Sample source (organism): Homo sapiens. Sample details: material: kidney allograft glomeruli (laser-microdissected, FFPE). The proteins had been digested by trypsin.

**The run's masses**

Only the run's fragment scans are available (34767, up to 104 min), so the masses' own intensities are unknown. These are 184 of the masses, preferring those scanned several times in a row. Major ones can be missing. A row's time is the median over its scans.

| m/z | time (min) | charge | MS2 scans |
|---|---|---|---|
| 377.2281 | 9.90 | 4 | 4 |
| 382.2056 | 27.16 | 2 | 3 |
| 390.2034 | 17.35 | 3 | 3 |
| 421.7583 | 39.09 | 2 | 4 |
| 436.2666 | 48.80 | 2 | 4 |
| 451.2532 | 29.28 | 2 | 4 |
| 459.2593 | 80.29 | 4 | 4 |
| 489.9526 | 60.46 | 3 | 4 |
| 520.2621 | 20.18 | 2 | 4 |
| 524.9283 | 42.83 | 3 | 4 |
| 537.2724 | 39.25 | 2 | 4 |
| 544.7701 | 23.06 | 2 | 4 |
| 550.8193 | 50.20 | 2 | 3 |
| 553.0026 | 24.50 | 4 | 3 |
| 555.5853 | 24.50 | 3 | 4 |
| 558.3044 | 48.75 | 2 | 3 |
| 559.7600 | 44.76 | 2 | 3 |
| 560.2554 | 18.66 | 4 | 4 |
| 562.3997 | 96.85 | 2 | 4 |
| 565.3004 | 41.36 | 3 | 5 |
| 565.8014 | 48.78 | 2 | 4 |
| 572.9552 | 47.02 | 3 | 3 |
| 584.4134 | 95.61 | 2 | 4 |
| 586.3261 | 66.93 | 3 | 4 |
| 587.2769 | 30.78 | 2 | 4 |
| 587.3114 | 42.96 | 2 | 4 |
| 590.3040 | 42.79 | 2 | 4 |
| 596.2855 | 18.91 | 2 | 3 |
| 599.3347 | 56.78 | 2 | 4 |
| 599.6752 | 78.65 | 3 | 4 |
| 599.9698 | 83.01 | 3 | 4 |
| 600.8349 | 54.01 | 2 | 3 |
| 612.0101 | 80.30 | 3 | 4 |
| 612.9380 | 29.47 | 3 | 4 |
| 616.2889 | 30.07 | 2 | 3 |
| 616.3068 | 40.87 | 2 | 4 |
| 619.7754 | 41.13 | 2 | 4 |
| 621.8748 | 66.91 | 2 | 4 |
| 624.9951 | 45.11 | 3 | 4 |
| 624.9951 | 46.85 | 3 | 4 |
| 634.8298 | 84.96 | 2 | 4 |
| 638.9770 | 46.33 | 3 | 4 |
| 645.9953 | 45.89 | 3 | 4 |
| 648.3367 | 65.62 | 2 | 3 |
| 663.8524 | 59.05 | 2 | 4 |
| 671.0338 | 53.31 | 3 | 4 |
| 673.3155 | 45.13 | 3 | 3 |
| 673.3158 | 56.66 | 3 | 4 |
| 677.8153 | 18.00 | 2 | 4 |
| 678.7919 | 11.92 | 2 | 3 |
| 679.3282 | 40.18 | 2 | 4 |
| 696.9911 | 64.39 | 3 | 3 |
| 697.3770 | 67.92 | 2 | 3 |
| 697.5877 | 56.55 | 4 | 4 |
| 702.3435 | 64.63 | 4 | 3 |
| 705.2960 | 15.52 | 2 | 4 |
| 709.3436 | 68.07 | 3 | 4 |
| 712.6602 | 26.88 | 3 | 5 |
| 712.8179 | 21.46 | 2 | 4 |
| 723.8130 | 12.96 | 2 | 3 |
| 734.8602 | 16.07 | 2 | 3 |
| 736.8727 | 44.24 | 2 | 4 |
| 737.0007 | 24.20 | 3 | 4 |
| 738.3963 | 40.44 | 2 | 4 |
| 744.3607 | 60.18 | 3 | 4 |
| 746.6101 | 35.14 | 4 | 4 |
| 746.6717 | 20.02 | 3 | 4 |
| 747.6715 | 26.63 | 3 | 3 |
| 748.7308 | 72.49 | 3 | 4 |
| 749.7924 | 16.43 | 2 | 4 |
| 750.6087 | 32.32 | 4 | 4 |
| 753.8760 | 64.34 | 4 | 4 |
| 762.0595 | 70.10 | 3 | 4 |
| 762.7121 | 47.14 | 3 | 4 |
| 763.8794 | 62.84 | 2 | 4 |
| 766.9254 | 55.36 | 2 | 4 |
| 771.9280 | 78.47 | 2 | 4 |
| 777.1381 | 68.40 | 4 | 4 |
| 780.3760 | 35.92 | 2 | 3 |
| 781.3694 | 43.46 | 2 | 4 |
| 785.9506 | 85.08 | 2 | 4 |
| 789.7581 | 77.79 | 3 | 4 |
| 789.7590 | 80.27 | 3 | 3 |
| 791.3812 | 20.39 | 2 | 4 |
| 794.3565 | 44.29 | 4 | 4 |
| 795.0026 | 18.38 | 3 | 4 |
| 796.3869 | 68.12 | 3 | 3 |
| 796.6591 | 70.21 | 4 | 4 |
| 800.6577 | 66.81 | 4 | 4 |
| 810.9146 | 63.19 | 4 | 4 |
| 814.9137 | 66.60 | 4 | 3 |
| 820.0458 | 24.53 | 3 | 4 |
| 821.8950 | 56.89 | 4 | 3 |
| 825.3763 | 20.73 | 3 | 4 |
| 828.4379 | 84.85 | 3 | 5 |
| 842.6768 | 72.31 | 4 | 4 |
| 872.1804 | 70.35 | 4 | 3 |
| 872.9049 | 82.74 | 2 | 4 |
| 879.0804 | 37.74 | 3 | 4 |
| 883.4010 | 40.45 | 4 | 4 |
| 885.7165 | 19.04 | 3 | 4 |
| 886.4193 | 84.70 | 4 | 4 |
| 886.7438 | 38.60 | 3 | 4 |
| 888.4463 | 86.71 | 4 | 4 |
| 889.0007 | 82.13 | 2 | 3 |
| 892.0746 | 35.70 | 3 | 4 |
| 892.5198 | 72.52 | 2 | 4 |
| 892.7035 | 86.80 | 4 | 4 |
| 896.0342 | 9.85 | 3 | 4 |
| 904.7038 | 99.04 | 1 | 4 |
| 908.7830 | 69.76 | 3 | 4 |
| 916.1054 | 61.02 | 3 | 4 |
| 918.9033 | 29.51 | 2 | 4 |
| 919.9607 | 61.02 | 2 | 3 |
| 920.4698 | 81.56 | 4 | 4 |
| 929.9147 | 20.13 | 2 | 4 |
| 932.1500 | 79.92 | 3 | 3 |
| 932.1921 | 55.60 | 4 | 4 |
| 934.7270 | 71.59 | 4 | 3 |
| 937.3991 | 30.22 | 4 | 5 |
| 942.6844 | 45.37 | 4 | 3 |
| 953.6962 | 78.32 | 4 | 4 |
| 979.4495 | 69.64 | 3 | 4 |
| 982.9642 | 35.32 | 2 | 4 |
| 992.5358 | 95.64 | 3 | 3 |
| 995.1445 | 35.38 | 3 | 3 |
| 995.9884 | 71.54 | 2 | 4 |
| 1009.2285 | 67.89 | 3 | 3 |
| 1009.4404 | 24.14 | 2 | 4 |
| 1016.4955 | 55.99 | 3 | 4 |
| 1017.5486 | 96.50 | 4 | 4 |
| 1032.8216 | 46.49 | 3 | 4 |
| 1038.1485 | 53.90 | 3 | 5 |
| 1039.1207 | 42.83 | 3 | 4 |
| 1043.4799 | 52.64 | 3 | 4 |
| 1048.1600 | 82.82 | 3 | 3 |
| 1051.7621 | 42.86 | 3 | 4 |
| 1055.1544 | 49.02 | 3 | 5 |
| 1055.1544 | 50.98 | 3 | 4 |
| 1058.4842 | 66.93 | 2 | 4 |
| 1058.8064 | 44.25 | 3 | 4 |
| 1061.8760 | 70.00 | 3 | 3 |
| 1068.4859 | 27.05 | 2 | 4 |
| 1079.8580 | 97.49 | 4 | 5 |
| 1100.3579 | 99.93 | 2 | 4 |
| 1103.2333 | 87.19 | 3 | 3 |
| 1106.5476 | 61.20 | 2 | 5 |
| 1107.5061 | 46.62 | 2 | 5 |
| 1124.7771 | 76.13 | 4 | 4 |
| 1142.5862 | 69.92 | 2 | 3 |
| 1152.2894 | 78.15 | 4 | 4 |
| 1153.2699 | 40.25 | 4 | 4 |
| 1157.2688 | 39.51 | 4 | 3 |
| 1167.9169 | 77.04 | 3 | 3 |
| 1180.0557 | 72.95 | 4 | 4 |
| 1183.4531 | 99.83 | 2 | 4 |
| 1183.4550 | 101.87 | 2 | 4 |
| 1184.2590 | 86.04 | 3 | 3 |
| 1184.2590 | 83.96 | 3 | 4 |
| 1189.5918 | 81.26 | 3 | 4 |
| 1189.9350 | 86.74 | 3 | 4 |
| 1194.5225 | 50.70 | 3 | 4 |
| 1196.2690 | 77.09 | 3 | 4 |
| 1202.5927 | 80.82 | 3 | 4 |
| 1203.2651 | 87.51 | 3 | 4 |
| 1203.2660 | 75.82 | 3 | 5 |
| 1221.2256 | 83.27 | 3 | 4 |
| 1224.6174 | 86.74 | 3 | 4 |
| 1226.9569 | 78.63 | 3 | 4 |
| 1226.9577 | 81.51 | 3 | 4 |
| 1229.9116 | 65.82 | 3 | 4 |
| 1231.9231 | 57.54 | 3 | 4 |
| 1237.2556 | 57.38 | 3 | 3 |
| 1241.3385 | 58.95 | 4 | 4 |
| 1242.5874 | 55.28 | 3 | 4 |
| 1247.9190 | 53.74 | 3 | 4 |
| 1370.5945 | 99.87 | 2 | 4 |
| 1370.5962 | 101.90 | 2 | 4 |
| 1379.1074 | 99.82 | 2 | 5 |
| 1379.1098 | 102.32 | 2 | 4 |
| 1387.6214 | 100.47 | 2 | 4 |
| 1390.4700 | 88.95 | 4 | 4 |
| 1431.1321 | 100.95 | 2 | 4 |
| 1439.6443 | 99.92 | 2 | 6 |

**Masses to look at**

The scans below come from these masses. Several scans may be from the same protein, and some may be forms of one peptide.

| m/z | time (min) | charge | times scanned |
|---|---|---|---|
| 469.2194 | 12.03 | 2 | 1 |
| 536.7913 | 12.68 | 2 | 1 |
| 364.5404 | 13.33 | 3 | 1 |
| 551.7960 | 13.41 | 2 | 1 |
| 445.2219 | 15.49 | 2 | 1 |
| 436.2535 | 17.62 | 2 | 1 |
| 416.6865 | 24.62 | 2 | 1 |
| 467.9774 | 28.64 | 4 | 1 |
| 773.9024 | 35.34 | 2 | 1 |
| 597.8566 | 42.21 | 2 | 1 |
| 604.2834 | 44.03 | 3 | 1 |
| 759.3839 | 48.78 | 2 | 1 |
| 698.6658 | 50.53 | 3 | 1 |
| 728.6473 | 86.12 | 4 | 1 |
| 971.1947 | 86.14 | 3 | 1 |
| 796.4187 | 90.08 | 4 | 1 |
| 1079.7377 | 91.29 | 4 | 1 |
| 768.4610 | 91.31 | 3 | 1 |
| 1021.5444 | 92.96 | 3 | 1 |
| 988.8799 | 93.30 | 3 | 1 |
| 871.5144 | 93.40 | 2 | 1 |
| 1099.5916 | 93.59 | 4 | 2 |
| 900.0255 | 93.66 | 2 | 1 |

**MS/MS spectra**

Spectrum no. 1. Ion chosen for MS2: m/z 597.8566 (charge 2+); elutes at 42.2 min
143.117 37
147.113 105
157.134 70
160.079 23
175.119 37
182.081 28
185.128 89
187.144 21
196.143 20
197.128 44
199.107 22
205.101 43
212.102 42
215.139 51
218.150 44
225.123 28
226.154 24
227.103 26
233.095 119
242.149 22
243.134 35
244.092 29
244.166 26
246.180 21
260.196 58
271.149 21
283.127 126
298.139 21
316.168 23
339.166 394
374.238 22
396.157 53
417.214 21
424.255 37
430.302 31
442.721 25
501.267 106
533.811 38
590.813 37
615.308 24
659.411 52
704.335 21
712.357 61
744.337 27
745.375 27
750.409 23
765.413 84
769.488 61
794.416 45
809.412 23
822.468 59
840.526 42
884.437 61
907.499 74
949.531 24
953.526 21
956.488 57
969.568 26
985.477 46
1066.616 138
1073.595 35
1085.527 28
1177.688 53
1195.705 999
Assignment: none found

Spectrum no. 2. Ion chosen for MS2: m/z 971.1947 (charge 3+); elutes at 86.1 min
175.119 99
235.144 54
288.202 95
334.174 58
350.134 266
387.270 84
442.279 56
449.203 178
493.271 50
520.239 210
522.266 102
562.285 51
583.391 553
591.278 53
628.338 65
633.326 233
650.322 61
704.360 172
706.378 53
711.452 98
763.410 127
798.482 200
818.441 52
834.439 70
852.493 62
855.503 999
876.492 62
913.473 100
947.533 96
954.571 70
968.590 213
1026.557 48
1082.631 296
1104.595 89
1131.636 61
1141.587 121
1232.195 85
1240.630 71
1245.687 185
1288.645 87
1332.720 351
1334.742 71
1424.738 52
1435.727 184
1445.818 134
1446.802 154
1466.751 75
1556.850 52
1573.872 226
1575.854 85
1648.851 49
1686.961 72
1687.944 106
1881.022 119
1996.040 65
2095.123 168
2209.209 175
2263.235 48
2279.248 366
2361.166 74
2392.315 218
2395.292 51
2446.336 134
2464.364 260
Assignment: ADYVALAIVDGHLQLSYNLGSQPVVLR (near certain, 99%)
Protein: Agrin (AGRN, O00468)
Labelled peaks:
855.50	y8
583.39	y5
2279.25	y21
1332.72	y12
1082.63	y10
350.13	b3
633.33	b6
1573.87	y14
2392.32	y22
968.59	y9
520.24	b5
798.48	y7
1245.69	y11
449.20	b4
704.36	b7
2095.12	y19
2446.34	y23-NH3
1445.82	y13
1881.02	y17
175.12	y1
711.45	y6
288.20	y2
1104.60	y20++
1232.20	y23++
387.27	y3
1466.75	b14
1686.96	y15
1996.04	y18
1131.64	y21-NH3++
334.17	YVA internal
1556.85	y14-NH3
1648.85	b16-H2O

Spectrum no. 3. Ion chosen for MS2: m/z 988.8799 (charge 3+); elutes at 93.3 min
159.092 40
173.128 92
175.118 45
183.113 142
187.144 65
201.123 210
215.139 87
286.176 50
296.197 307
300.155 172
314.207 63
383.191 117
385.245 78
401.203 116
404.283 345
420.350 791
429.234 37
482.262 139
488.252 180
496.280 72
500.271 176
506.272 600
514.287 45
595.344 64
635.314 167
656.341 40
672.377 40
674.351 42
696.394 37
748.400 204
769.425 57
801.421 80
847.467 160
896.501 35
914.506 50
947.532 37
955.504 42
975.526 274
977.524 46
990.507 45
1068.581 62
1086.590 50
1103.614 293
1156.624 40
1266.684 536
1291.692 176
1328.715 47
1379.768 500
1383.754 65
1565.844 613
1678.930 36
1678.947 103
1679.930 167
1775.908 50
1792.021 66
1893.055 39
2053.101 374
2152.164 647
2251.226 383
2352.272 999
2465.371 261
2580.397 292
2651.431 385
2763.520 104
Assignment: VTLADITVVC[Carbamidomethyl]TLLWLYKQVLEPSFR (near certain, 99%)
Protein: Elongation factor 1-gamma (EEF1G, P26641)
Labelled peaks:
2352.27	y19
2152.16	y17
1565.84	y12
506.27	y4
1266.68	y10
1379.77	y11
2651.43	y22
2251.23	y18
2053.10	y16
296.20	b3-H2O
1103.61	y9
2580.40	y21
975.53	y8
2465.37	y20
201.12	b2
748.40	y6
488.25	C[Carbamidomethyl]TLL internal
500.27	b5
300.16	LAD internal
635.31	y5
847.47	y7
183.11	b2-H2O
482.26	b5-H2O
401.20	TLAD internal
173.13	a2
215.14	TL internal
385.25	b4
1792.02	y14
187.14	TL-CO internal
595.34	b6-H2O
314.21	b3
1086.59	y9-NH3
286.18	TLA internal
175.12	y1
159.09	imm. W
1893.06	y15
696.39	b7-H2O
429.23	DITV internal
1678.93	y13
896.50	y14++

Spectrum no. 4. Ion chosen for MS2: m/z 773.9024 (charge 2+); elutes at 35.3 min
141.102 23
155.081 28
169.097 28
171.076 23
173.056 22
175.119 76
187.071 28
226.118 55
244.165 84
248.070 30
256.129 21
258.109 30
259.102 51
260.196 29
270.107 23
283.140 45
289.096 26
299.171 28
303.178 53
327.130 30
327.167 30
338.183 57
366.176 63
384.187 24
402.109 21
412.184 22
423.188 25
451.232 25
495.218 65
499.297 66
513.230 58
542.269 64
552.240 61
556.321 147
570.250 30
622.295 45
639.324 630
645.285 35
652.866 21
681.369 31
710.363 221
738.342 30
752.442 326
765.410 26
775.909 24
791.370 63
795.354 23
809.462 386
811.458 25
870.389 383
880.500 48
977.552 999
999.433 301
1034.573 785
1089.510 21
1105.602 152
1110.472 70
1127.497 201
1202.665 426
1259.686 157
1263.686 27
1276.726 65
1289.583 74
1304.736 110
Assignment: GETGPAGPAGPVGPVGAR (near certain, 99%)
Protein: Collagen alpha-1(I) chain (COL1A1, P02452)
Labelled peaks:
977.55	y11
1034.57	y12
1202.67	y14
809.46	y9
752.44	y8
1259.69	y15
1105.60	y13
556.32	y6
175.12	y1
499.30	y5
495.22	b6-H2O
552.24	b7-H2O
513.23	b6
226.12	GPA internal
303.18	y3
880.50	y10
283.14	GPAG internal
570.25	b7
738.34	b9
327.17	TGPA internal
327.13	b4-H2O
155.08	GP internal
187.07	b2
169.10	PA internal
451.23	PAGPAG internal
141.10	PA-CO internal
270.11	b3-H2O
256.13	TGP internal
Probable second peptide in the scan: GDSC[Carbamidomethyl]QEC[Carbamidomethyl]APGFYR (2+, m/z 773.81): b2 173.06, y2 338.18, y4 542.27, y5 639.32, y6 710.36, y7 870.39, y8 999.43, y9 1127.50

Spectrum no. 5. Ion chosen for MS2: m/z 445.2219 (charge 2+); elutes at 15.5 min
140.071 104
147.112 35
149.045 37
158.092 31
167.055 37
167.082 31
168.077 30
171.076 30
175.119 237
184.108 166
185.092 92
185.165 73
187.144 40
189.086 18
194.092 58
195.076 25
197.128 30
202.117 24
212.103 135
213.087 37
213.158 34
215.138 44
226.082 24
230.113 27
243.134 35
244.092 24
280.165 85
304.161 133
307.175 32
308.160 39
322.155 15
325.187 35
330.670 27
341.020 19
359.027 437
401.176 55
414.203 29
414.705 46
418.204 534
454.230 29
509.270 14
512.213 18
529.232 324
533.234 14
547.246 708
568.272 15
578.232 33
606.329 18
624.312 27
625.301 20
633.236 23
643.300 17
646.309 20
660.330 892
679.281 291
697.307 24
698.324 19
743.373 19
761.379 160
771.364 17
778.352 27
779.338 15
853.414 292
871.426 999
Assignment: QTLENER (near certain, 99%)
Protein: Myosin-9 (MYH9, P35579)
Labelled peaks:
660.33	y5
547.25	y4
418.20	y3
529.23	y4-H2O
175.12	y1
761.38	y6
212.10	b2-H2O
304.16	y2
401.18	y3-NH3
215.14	TL internal
187.14	TL-CO internal
213.09	b2-NH3
243.13	LE internal
325.19	b3-H2O
158.09	y1-NH3
197.13	TL-H2O internal
454.23	b4-H2O
330.67	y5++
230.11	b2
244.09	EN internal
226.08	EN-H2O internal
202.12	a2
743.37	y6-H2O
643.30	y5-NH3
322.16	y5-NH3++
568.27	b5-H2O

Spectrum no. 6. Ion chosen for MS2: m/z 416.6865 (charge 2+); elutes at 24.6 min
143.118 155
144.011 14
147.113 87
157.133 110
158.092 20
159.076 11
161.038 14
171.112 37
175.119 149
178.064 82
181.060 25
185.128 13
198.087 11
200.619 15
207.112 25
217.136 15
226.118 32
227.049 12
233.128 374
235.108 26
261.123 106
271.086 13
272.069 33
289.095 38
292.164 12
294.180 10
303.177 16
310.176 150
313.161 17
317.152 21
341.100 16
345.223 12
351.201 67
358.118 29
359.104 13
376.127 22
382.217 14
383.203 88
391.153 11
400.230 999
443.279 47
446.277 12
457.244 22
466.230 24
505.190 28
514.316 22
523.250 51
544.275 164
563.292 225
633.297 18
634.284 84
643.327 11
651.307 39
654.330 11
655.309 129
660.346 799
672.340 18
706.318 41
Assignment: C[Carbamidomethyl]QGSPQR (very likely, 85%) or C[Carbamidomethyl]QSGPQR (long shot, 5%)
These differ by one swap of neighbours.
Protein: Cytoplasmic dynein 1 light intermediate chain 2 (DYNC1LI2, O43237)
Labelled peaks (first sequence):
400.23	y3
175.12	y1
655.31	y6-NH3
383.20	y3-NH3
289.10	b2
272.07	b2-NH3
158.09	y1-NH3
672.34	y6
303.18	y2
382.22	y3-H2O
271.09	b2-H2O
654.33	y6-H2O

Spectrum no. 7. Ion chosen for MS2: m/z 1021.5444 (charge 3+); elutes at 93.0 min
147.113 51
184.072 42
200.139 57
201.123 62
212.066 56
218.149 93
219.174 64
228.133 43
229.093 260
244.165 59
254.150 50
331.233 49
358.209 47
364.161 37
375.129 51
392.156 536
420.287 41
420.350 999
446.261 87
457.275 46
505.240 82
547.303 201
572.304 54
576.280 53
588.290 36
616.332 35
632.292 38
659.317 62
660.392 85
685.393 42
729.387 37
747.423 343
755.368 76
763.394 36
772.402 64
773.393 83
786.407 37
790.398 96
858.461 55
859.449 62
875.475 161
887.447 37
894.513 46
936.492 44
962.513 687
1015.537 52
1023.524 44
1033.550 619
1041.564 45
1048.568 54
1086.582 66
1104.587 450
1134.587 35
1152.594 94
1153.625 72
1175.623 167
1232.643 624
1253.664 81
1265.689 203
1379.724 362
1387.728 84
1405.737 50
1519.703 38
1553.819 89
Assignment: NNYIATIYKAIGTFLFGAAASQSLTDIAK (near certain, 99%)
Protein: Phospholipid phosphatase 1 (PLPP1, O14494)
Labelled peaks:
962.51	y9
1232.64	y13
1033.55	y10
392.16	b3
1104.59	y11
1379.72	y14
747.42	y7
229.09	b2
1265.69	b11
547.30	y5
1175.62	y12
875.48	y8
790.40	b7
1152.59	b10
218.15	y2
446.26	y4
660.39	y6
505.24	b4
1086.58	y11-H2O
772.40	b7-H2O
659.32	b6-H2O
201.12	y2-NH3
200.14	y2-H2O
212.07	b2-NH3
858.46	y8-NH3
576.28	b5
1015.54	b19++
375.13	b3-NH3
147.11	y1
1405.74	b13-H2O
331.23	y3
364.16	a3
1134.59	b10-H2O

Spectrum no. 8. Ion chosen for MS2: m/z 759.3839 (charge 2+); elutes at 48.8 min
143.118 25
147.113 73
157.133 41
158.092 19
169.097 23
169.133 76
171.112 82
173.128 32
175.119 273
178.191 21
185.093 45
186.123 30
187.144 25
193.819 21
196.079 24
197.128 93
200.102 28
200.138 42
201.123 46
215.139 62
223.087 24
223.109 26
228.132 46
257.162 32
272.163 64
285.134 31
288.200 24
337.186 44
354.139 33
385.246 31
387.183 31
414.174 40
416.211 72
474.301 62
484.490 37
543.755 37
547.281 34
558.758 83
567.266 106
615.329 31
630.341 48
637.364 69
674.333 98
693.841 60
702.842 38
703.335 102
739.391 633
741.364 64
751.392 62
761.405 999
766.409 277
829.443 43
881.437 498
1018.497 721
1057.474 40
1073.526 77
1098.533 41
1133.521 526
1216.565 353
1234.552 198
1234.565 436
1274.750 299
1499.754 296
Assignment: IGITN[Deamidated]HDEYSLVR (near certain, 99%)
Protein: Talin-1 (TLN1, Q9Y490)
Labelled peaks:
1018.50	y8
1133.52	y9
881.44	y7
1234.57	y10
1216.57	y10-H2O
766.41	y6
175.12	y1
567.27	y9++
674.33	y11++
197.13	IT-H2O internal
558.76	y9-NH3++
171.11	b2
637.36	y5
272.16	GIT internal
474.30	y4
215.14	IT internal
693.84	y12-H2O++
201.12	SL internal
702.84	y12++
354.14	TN[Deamidated]H internal
173.13	SL-CO internal
257.16	y2-NH3
385.25	b4
143.12	a2
187.14	IT-CO internal
158.09	y1-NH3

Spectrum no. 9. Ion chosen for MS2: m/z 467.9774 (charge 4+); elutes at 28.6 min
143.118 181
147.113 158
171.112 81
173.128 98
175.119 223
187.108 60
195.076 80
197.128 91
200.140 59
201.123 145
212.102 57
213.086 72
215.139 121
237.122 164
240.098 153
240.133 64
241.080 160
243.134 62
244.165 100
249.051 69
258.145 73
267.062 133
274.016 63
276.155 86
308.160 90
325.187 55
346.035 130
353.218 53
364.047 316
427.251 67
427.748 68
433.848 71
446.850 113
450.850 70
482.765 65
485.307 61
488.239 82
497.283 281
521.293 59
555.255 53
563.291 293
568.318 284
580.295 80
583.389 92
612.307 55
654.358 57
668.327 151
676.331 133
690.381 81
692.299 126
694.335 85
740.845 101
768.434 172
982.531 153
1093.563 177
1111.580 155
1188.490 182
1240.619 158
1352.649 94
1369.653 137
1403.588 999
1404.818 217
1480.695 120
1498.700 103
Assignment: EQLEEEEEAK[Methyl]HNLEK (toss-up, 45%) or EQLEEEEE[Methyl]AKHNLEK (long shot, 15%)
Too few site-determining ions to place the modification firmly.
Protein: Myosin-9 (MYH9, P35579), if the peptide is right
Labelled peaks (first sequence):
1093.56	y9-H2O
241.08	b2-NH3
147.11	y1
1240.62	y10
1111.58	y9
982.53	y8
240.10	b2-H2O
1369.65	y11
676.33	y11-H2O++
1480.70	y12-H2O
1498.70	y12
1352.65	y11-NH3
276.16	y2
258.15	y2-H2O
427.25	y7++
482.77	y8-H2O++
612.31	y10-NH3++

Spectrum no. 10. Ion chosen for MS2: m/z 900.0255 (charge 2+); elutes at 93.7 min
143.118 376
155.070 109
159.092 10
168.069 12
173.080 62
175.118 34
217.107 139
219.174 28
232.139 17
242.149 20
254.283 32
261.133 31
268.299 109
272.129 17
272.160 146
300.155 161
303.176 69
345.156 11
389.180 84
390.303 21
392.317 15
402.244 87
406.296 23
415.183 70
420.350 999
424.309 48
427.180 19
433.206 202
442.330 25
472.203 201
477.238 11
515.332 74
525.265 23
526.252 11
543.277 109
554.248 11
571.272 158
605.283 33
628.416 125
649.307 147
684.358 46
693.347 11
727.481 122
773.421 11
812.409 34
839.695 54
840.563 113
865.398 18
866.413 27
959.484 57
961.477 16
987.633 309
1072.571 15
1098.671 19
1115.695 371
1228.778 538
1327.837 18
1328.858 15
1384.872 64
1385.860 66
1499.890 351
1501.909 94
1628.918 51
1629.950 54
Assignment: [Carbamidomethyl]-IEDGVLQFLVLLVAGR (likely, 75%) or IE[Carbamidomethyl]DGVLQFLVLLVAGR (long shot, 5%)
Too few site-determining ions to place the modification firmly.
Protein: Collagen alpha-3(VI) chain (COL6A3, P12111), if the peptide is right
Labelled peaks (first sequence):
1228.78	y11
143.12	a1
1115.70	y10
1499.89	y14
987.63	y9
472.20	b4
300.16	b2
571.27	b5
272.16	a2
628.42	y6
727.48	y7
840.56	y8
543.28	a5
402.24	y4
515.33	y5
415.18	b3
303.18	y3
1384.87	y13
959.48	b8
1628.92	y15
684.36	b6
175.12	y1
812.41	b7
242.15	LQ internal
1098.67	y10-NH3
1327.84	y12
232.14	y2
1072.57	b9

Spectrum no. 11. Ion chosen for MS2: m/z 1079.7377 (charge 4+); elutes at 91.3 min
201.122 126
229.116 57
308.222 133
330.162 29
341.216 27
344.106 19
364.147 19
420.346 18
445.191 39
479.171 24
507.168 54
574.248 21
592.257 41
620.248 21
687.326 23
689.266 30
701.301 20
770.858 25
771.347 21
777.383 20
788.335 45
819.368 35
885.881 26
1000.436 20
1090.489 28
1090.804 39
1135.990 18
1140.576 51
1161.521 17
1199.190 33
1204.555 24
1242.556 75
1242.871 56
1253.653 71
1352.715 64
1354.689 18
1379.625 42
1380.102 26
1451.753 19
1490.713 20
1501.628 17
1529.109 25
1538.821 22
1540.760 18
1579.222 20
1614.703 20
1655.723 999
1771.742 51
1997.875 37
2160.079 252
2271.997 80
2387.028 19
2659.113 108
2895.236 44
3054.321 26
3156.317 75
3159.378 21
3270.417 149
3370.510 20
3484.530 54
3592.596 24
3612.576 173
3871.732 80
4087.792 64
Assignment: DLTDFLENVLTC[Carbamidomethyl]HVC[Carbamidomethyl]LDIC[Carbamidomethyl]NIDPSC[Carbamidomethyl]GFGSWRPSFRD (very likely, 90%)
Protein: Collagen alpha-3(VI) chain (COL6A3, P12111)
Labelled peaks:
1655.72	y14
201.12	a2
2659.11	y22
3871.73	y32
3156.32	y26
4087.79	y34
229.12	b2
2895.24	y24
1379.63	b23++
592.26	b5
445.19	b4
1997.88	y17
819.37	y14-H2O++
330.16	b3
1090.49	y27+++
885.88	y15++
770.86	b13-H2O++
1204.56	y30+++
687.33	b6-H2O
771.35	b13-NH3++
574.25	b5-H2O
777.38	y6
364.15	TDF internal
1135.99	y19++
1161.52	y29+++

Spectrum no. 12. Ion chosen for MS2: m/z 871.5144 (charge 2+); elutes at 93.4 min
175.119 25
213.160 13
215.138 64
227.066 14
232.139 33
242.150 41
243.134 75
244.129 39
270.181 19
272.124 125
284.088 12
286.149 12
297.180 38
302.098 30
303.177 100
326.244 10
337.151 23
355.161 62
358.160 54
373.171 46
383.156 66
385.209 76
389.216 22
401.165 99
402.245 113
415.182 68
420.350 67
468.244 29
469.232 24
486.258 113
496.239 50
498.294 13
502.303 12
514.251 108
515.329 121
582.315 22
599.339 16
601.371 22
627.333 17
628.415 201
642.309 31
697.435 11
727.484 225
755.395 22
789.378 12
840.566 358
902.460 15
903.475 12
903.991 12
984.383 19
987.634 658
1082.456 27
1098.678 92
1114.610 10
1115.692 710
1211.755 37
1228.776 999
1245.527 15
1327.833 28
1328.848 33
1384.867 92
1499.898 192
Assignment: IEDGVLQFLVLLVAGR (near certain, 99%)
Protein: Collagen alpha-3(VI) chain (COL6A3, P12111)
Labelled peaks:
1228.78	y11
1115.69	y10
987.63	y9
840.57	y8
727.48	y7
628.42	y6
1499.90	y14
272.12	DGV internal
515.33	y5
402.25	y4
486.26	a5
514.25	b5
303.18	y3
401.17	EDGV internal
1384.87	y13
385.21	DGVL internal
243.13	b2
415.18	b4
215.14	a2
358.16	b3
496.24	b5-H2O
242.15	LQ internal
1211.76	y11-NH3
1328.85	y12 iso1
232.14	y2
302.10	EDG internal
1327.83	y12
175.12	y1
755.40	b7
389.22	LQF internal
270.18	GVL internal
627.33	b6
599.34	a6
902.46	b8
213.16	VL internal
284.09	EDG-H2O internal
286.15	y3-NH3
502.30	LQFL internal
326.24	LVL internal
1114.61	b10

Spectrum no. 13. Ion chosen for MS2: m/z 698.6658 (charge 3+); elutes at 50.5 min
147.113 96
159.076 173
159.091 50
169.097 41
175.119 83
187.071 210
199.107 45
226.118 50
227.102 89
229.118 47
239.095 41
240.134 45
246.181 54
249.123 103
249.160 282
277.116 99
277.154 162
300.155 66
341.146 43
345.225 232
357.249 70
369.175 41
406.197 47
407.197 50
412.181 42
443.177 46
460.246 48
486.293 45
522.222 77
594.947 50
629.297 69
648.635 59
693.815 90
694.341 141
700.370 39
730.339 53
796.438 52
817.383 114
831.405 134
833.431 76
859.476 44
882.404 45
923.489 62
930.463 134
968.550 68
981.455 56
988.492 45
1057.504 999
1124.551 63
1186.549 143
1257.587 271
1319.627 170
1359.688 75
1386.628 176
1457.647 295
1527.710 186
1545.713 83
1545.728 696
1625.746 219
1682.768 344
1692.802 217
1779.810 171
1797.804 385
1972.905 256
Assignment: no reliable match

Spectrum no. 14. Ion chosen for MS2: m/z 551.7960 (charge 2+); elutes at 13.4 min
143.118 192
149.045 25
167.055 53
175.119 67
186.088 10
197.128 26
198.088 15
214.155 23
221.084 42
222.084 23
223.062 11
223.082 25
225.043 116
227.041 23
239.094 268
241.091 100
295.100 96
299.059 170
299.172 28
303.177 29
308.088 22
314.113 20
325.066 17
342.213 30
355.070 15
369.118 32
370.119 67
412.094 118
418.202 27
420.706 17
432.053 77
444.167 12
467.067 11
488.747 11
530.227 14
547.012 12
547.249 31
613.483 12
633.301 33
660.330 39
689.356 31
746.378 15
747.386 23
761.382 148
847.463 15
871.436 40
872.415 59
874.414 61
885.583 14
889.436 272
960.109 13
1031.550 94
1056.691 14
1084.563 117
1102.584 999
Relative to scan 5, this peptide measures about 213.15 Da heavier. Shared peaks include scan 5's y1, y3, y4, y5 and y6.
Assignment: AK[Methyl]QTLENER (very likely, 90%)
Protein: Myosin-9 (MYH9, P35579)
Labelled peaks:
1102.58	prec
889.44	y7
761.38	y6
1031.55	y8
175.12	y1
872.42	y7-NH3
871.44	y7-H2O
660.33	y5
547.25	y4
342.21	b3
418.20	y3
197.13	b2-NH3
214.16	b2
530.23	y4-NH3

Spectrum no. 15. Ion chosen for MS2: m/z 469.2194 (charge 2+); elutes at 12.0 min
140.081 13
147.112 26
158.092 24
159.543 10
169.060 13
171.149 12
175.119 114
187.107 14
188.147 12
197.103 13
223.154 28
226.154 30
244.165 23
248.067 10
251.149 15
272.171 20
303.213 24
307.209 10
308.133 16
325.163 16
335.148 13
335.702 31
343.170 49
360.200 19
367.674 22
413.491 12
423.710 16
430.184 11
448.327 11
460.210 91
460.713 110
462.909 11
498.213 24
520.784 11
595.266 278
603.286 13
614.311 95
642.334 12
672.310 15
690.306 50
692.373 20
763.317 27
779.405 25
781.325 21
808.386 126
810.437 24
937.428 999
Assignment: EGRPYC[Carbamidomethyl]R (near certain, 99%)
Protein: Transforming growth factor beta-1-induced transcript 1 protein (TGFB1I1, O43294)
Labelled peaks:
937.43	prec
595.27	y4
808.39	y6
175.12	y1
460.21	prec-H2O++
343.17	b3
763.32	b6
498.21	y3
158.09	y1-NH3
367.67	y5-NH3++
325.16	b3-H2O
603.29	b5
335.15	y2
169.06	b2-H2O

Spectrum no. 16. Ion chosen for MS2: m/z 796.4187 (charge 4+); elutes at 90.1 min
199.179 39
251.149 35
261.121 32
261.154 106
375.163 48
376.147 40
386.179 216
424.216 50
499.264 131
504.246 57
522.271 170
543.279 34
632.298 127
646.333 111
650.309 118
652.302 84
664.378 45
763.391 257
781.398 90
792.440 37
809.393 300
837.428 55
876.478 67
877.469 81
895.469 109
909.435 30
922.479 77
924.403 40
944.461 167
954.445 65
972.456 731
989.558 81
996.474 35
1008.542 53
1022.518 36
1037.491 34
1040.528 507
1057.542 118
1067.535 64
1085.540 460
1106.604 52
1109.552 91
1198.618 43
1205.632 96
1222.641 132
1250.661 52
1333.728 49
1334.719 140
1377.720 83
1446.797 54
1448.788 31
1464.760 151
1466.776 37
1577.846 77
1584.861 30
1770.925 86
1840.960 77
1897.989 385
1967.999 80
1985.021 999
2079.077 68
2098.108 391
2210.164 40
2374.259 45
Assignment: TFHIFYYLLSGAGEHLKTDLLLEPYNK (near certain, 99%)
Protein: Myosin-9 (MYH9, P35579)
Labelled peaks:
1985.02	y18
972.46	b7
1085.54	b8
2098.11	y19
1897.99	y17
809.39	b6
763.39	y6
386.18	b3
944.46	a7
499.26	b4
632.30	y5-H2O
650.31	y5
1057.54	a8
646.33	b5
895.47	y23+++
261.15	y2
1205.63	y10
781.40	a6
989.56	y8
1968.00	y18-NH3
1840.96	y16
2079.08	b18
876.48	y7
954.45	b7-H2O
1067.54	b8-H2O
504.25	y4-NH3
1446.80	y12
424.22	y3
1333.73	y11
375.16	PYN internal
2374.26	y21
1198.62	b9
792.44	y13++
251.15	HI internal
543.28	b8++
261.12	PY internal

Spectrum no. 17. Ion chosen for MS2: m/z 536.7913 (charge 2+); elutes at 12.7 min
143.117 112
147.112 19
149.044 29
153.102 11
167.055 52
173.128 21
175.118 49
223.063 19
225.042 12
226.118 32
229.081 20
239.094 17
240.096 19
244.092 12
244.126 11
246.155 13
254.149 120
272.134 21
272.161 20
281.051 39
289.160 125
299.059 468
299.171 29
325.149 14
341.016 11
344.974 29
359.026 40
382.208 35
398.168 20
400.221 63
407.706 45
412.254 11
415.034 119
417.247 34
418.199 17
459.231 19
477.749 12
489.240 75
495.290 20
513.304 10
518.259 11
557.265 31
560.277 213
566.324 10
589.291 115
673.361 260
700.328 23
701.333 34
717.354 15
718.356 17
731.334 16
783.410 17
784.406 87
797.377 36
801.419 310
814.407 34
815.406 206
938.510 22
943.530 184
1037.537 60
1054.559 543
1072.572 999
Assignment: EK[Methyl]QLAAENR (very likely, 85%) or E[Methyl]KQLAAENR (long shot, 5%)
Too few site-determining ions to place the modification firmly.
Protein: Myosin-9 (MYH9, P35579)
Labelled peaks (first sequence):
1072.57	prec
801.42	y7
673.36	y6
560.28	y5
943.53	y8
289.16	y2
254.15	b2-H2O
489.24	y4
400.22	b3
175.12	y1
382.21	b3-H2O
272.13	y2-NH3
272.16	b2
495.29	b4-H2O
418.20	y3
783.41	y7-H2O
566.32	b5-H2O
513.30	b4

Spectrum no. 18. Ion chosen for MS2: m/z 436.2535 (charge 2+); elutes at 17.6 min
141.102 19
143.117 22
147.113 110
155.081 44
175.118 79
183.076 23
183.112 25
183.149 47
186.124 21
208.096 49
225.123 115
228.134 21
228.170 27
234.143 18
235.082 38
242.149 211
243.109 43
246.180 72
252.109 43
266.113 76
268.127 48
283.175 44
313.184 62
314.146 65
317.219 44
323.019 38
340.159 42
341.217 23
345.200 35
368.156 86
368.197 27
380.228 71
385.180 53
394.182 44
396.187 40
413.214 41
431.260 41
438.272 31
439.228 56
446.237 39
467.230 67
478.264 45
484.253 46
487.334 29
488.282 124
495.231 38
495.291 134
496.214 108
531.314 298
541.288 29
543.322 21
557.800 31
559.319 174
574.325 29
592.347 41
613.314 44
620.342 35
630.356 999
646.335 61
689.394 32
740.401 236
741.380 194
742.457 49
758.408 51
Assignment: LQAAGNAVK (near certain, 99%)
Protein: Talin-1 (TLN1, Q9Y490) (or a close relative)
Labelled peaks:
630.36	y7
242.15	b2
559.32	y6
488.28	y5
225.12	b2-NH3
147.11	y1
246.18	y2
314.15	AAGN internal
313.18	b3
758.41	y8
317.22	y3
243.11	AGN internal
431.26	y4
228.17	y2-H2O

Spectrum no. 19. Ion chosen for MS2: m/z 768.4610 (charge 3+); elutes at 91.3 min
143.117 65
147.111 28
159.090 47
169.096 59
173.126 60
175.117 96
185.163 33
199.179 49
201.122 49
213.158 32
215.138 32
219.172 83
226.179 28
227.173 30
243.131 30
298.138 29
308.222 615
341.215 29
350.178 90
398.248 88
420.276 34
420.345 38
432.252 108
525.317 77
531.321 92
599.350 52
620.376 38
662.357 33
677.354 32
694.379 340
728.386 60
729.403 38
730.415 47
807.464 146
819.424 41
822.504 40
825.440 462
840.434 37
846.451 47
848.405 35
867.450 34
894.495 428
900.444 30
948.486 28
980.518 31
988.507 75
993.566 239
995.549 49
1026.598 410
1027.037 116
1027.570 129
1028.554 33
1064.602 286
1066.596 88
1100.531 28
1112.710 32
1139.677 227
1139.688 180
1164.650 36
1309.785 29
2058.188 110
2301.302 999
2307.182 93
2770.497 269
Assignment: LLRPTLQFGLVAVSIYVGLSR picked at isotope +1 (near certain, 99%)
Protein: Phospholipid phosphatase 1 (PLPP1, O14494)
Labelled peaks:
894.50	y8
1026.60	b9
694.38	y6
1064.60	y10
993.57	y9
1139.69	b10
807.46	y7
432.25	y4
175.12	y1
531.32	y5
199.18	a2
822.50	b7
677.35	y6-NH3
227.17	b2
1309.79	b12
341.22	GLVA internal

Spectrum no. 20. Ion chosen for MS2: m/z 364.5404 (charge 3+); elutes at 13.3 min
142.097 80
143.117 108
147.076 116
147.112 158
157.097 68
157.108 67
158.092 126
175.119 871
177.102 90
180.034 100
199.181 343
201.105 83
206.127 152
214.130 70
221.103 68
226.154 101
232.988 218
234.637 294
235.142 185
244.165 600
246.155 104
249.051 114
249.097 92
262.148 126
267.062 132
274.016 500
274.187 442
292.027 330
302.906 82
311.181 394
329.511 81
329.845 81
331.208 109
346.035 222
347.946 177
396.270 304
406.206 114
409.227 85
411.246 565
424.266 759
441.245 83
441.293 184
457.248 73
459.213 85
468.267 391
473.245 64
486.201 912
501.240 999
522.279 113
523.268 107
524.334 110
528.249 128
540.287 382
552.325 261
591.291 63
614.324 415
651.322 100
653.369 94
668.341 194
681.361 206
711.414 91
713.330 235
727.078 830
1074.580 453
Assignment: [Carbamidomethyl]-RPLQEHVR (very likely, 85%)
Protein: Agrin (AGRN, O00468)
Labelled peaks:
175.12	y1
424.27	b3
411.25	y3
274.19	y2
311.18	b2
540.29	y4
396.27	a3
552.33	b4
681.36	b5
668.34	y5
206.13	y3++
158.09	y1-NH3
522.28	y4-H2O
651.32	y5-NH3
653.37	a5
214.13	b1
157.11	y1-H2O

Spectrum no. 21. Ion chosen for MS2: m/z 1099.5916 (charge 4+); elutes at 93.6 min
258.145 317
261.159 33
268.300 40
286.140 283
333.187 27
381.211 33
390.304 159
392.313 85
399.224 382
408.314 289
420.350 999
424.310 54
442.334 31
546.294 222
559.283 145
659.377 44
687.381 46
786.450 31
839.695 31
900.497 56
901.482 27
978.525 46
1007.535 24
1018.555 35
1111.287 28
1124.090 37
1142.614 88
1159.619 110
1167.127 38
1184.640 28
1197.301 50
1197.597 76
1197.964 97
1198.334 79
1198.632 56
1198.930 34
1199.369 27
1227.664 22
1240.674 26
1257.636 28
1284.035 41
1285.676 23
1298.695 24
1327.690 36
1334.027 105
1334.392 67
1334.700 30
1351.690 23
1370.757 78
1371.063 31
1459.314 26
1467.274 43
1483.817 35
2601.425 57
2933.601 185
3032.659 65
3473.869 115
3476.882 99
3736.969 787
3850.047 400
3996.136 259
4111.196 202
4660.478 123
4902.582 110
Assignment: [Carbamidomethyl]-DILFLFDGSANLVGQFPVVRDFLYKIIDELNVKPEGTR (long shot, 35%)
Protein: Collagen alpha-3(VI) chain (COL6A3, P12111), if the peptide is right
Labelled peaks:
3736.97	y33
3850.05	y34
399.22	b3
258.15	a2
286.14	b2
546.29	b4
2933.60	y25
559.28	y5
1142.61	y10
1370.76	y36+++
3032.66	y26
2601.43	y22
900.50	y8
1197.30	y32+++
978.53	y25+++
687.38	y6
659.38	b5
1467.27	y25++
1284.04	y34+++
1483.82	y13
261.16	LF internal
381.21	b3-H2O
786.45	y7
1257.64	y11
333.19	y3

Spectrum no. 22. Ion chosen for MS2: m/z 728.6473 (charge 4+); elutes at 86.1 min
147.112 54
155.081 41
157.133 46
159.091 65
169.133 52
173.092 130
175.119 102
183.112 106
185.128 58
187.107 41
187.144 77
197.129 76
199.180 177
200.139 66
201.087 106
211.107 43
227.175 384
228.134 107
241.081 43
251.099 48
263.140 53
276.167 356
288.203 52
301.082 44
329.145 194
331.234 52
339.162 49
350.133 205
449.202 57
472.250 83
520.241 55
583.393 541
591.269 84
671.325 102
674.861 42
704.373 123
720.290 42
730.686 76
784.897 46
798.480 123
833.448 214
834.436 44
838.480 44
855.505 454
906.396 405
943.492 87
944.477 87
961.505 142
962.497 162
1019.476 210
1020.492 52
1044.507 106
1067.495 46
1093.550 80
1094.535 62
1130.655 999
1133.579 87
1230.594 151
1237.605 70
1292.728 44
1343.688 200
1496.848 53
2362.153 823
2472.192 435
The same neutral mass as scan 2, at another charge and at about the same time. Shared peaks include that scan's b3, b4, b5, y1, y2, y5, y7 and y8.
Assignment: ADYVALAIVDGHLQLSYNLGSQPVVLR (very likely, 90%)
Protein: Agrin (AGRN, O00468)
Labelled peaks:
583.39	y5
855.51	y8
350.13	b3
798.48	y7
175.12	y1
449.20	b4
520.24	b5
288.20	y2
838.48	y8-NH3

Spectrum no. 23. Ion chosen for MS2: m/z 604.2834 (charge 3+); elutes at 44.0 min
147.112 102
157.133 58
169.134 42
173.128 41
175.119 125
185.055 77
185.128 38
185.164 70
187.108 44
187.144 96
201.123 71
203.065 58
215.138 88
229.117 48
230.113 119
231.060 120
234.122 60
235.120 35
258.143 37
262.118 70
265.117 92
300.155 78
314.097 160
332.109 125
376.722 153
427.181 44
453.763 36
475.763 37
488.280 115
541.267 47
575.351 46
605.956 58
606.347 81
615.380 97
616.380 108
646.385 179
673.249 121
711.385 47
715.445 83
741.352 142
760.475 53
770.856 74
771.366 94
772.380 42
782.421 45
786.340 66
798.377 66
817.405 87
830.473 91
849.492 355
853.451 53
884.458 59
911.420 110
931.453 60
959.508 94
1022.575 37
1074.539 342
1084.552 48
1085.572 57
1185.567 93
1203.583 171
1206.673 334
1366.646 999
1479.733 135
Assignment: DDTIYEDEDVKEAIR (near certain, 99%)
Protein: Cytochrome b-c1 complex subunit 7 (UQCRB, P14927)
Labelled peaks:
1366.65	y11
1074.54	y9
1203.58	y10
314.10	b3-H2O
1479.73	y12
175.12	y1
332.11	b3
231.06	b2
488.28	y4
616.38	y5
187.14	TI-CO internal
959.51	y8
1185.57	y10-H2O
830.47	y7
215.14	TI internal
715.45	y6
203.07	a2
157.13	AI-CO internal
427.18	b4-H2O
185.13	AI internal
258.14	KE internal

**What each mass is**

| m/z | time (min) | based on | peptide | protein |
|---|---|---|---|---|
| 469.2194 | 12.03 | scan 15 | EGRPYC[Carbamidomethyl]R | TGFB1I1 |
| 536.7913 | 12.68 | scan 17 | EK[Methyl]QLAAENR (site uncertain) | MYH9 |
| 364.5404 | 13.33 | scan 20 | [Carbamidomethyl]-RPLQEHVR | AGRN |
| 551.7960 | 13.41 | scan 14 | AK[Methyl]QTLENER | MYH9 |
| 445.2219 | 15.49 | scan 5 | QTLENER | MYH9 |
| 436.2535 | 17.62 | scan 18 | LQAAGNAVK | TLN1 (or a close relative) |
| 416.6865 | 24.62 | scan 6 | C[Carbamidomethyl]QGSPQR | DYNC1LI2 |
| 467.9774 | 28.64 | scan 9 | EQLEEEEEAK[Methyl]HNLEK (only a guess) | MYH9, if the peptide is right |
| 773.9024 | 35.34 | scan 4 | GETGPAGPAGPVGPVGAR | COL1A1 |
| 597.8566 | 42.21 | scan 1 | unknown | - |
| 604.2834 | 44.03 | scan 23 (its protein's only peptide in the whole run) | DDTIYEDEDVKEAIR | UQCRB (rests on one peptide) |
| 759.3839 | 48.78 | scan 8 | IGITN[Deamidated]HDEYSLVR | TLN1 |
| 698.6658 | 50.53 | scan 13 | unknown | - |
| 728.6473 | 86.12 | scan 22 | ADYVALAIVDGHLQLSYNLGSQPVVLR | AGRN |
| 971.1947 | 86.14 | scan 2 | ADYVALAIVDGHLQLSYNLGSQPVVLR | AGRN |
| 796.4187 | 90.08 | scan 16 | TFHIFYYLLSGAGEHLKTDLLLEPYNK | MYH9 |
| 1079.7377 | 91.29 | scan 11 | DLTDFLENVLTC[Carbamidomethyl]HVC[Carbamidomethyl]LDIC[Carbamidomethyl]NIDPSC[Carbamidomethyl]GFGSWRPSFRD | COL6A3 |
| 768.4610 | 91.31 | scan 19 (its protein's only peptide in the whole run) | LLRPTLQFGLVAVSIYVGLSR picked at isotope +1 | PLPP1 (rests on one peptide) |
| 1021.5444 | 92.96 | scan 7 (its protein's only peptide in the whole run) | NNYIATIYKAIGTFLFGAAASQSLTDIAK | PLPP1 (rests on one peptide) |
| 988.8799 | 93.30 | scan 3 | VTLADITVVC[Carbamidomethyl]TLLWLYKQVLEPSFR | EEF1G |
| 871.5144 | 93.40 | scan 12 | IEDGVLQFLVLLVAGR | COL6A3 |
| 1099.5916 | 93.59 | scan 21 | [Carbamidomethyl]-DILFLFDGSANLVGQFPVVRDFLYKIIDELNVKPEGTR (only a guess) | COL6A3, if the peptide is right |
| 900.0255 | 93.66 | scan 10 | [Carbamidomethyl]-IEDGVLQFLVLLVAGR (uncertain) | COL6A3, if the peptide is right |

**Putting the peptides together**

- Scans 2, 20 and 22: 2 peptides of Agrin (AGRN, O00468). These scans cover residues 1239-1246 and 1939-1965 of its 2068 residues.
- Scans 5, 14, 16 and 17: 4 peptides of Myosin-9 (MYH9, P35579). These scans cover residues 273-299, 859-867 and 1218-1226 of its 1960 residues. Scan 9 may belong here too.
- Scans 7 and 19: 2 peptides of Phospholipid phosphatase 1 (PLPP1, O14494). These scans cover residues 92-120 and 197-217 of its 284 residues.
- Scans 8 and 18: 2 peptides of Talin-1 (TLN1, Q9Y490). These scans cover residues 119-131 and 2456-2464 of its 2541 residues. 1 of the peptides could also come from a close relative.
- Scans 11 and 12: 2 peptides of Collagen alpha-3(VI) chain (COL6A3, P12111). These scans cover residues 936-951 and 2573-2608 of its 3177 residues. Scans 10 and 21 may belong here too.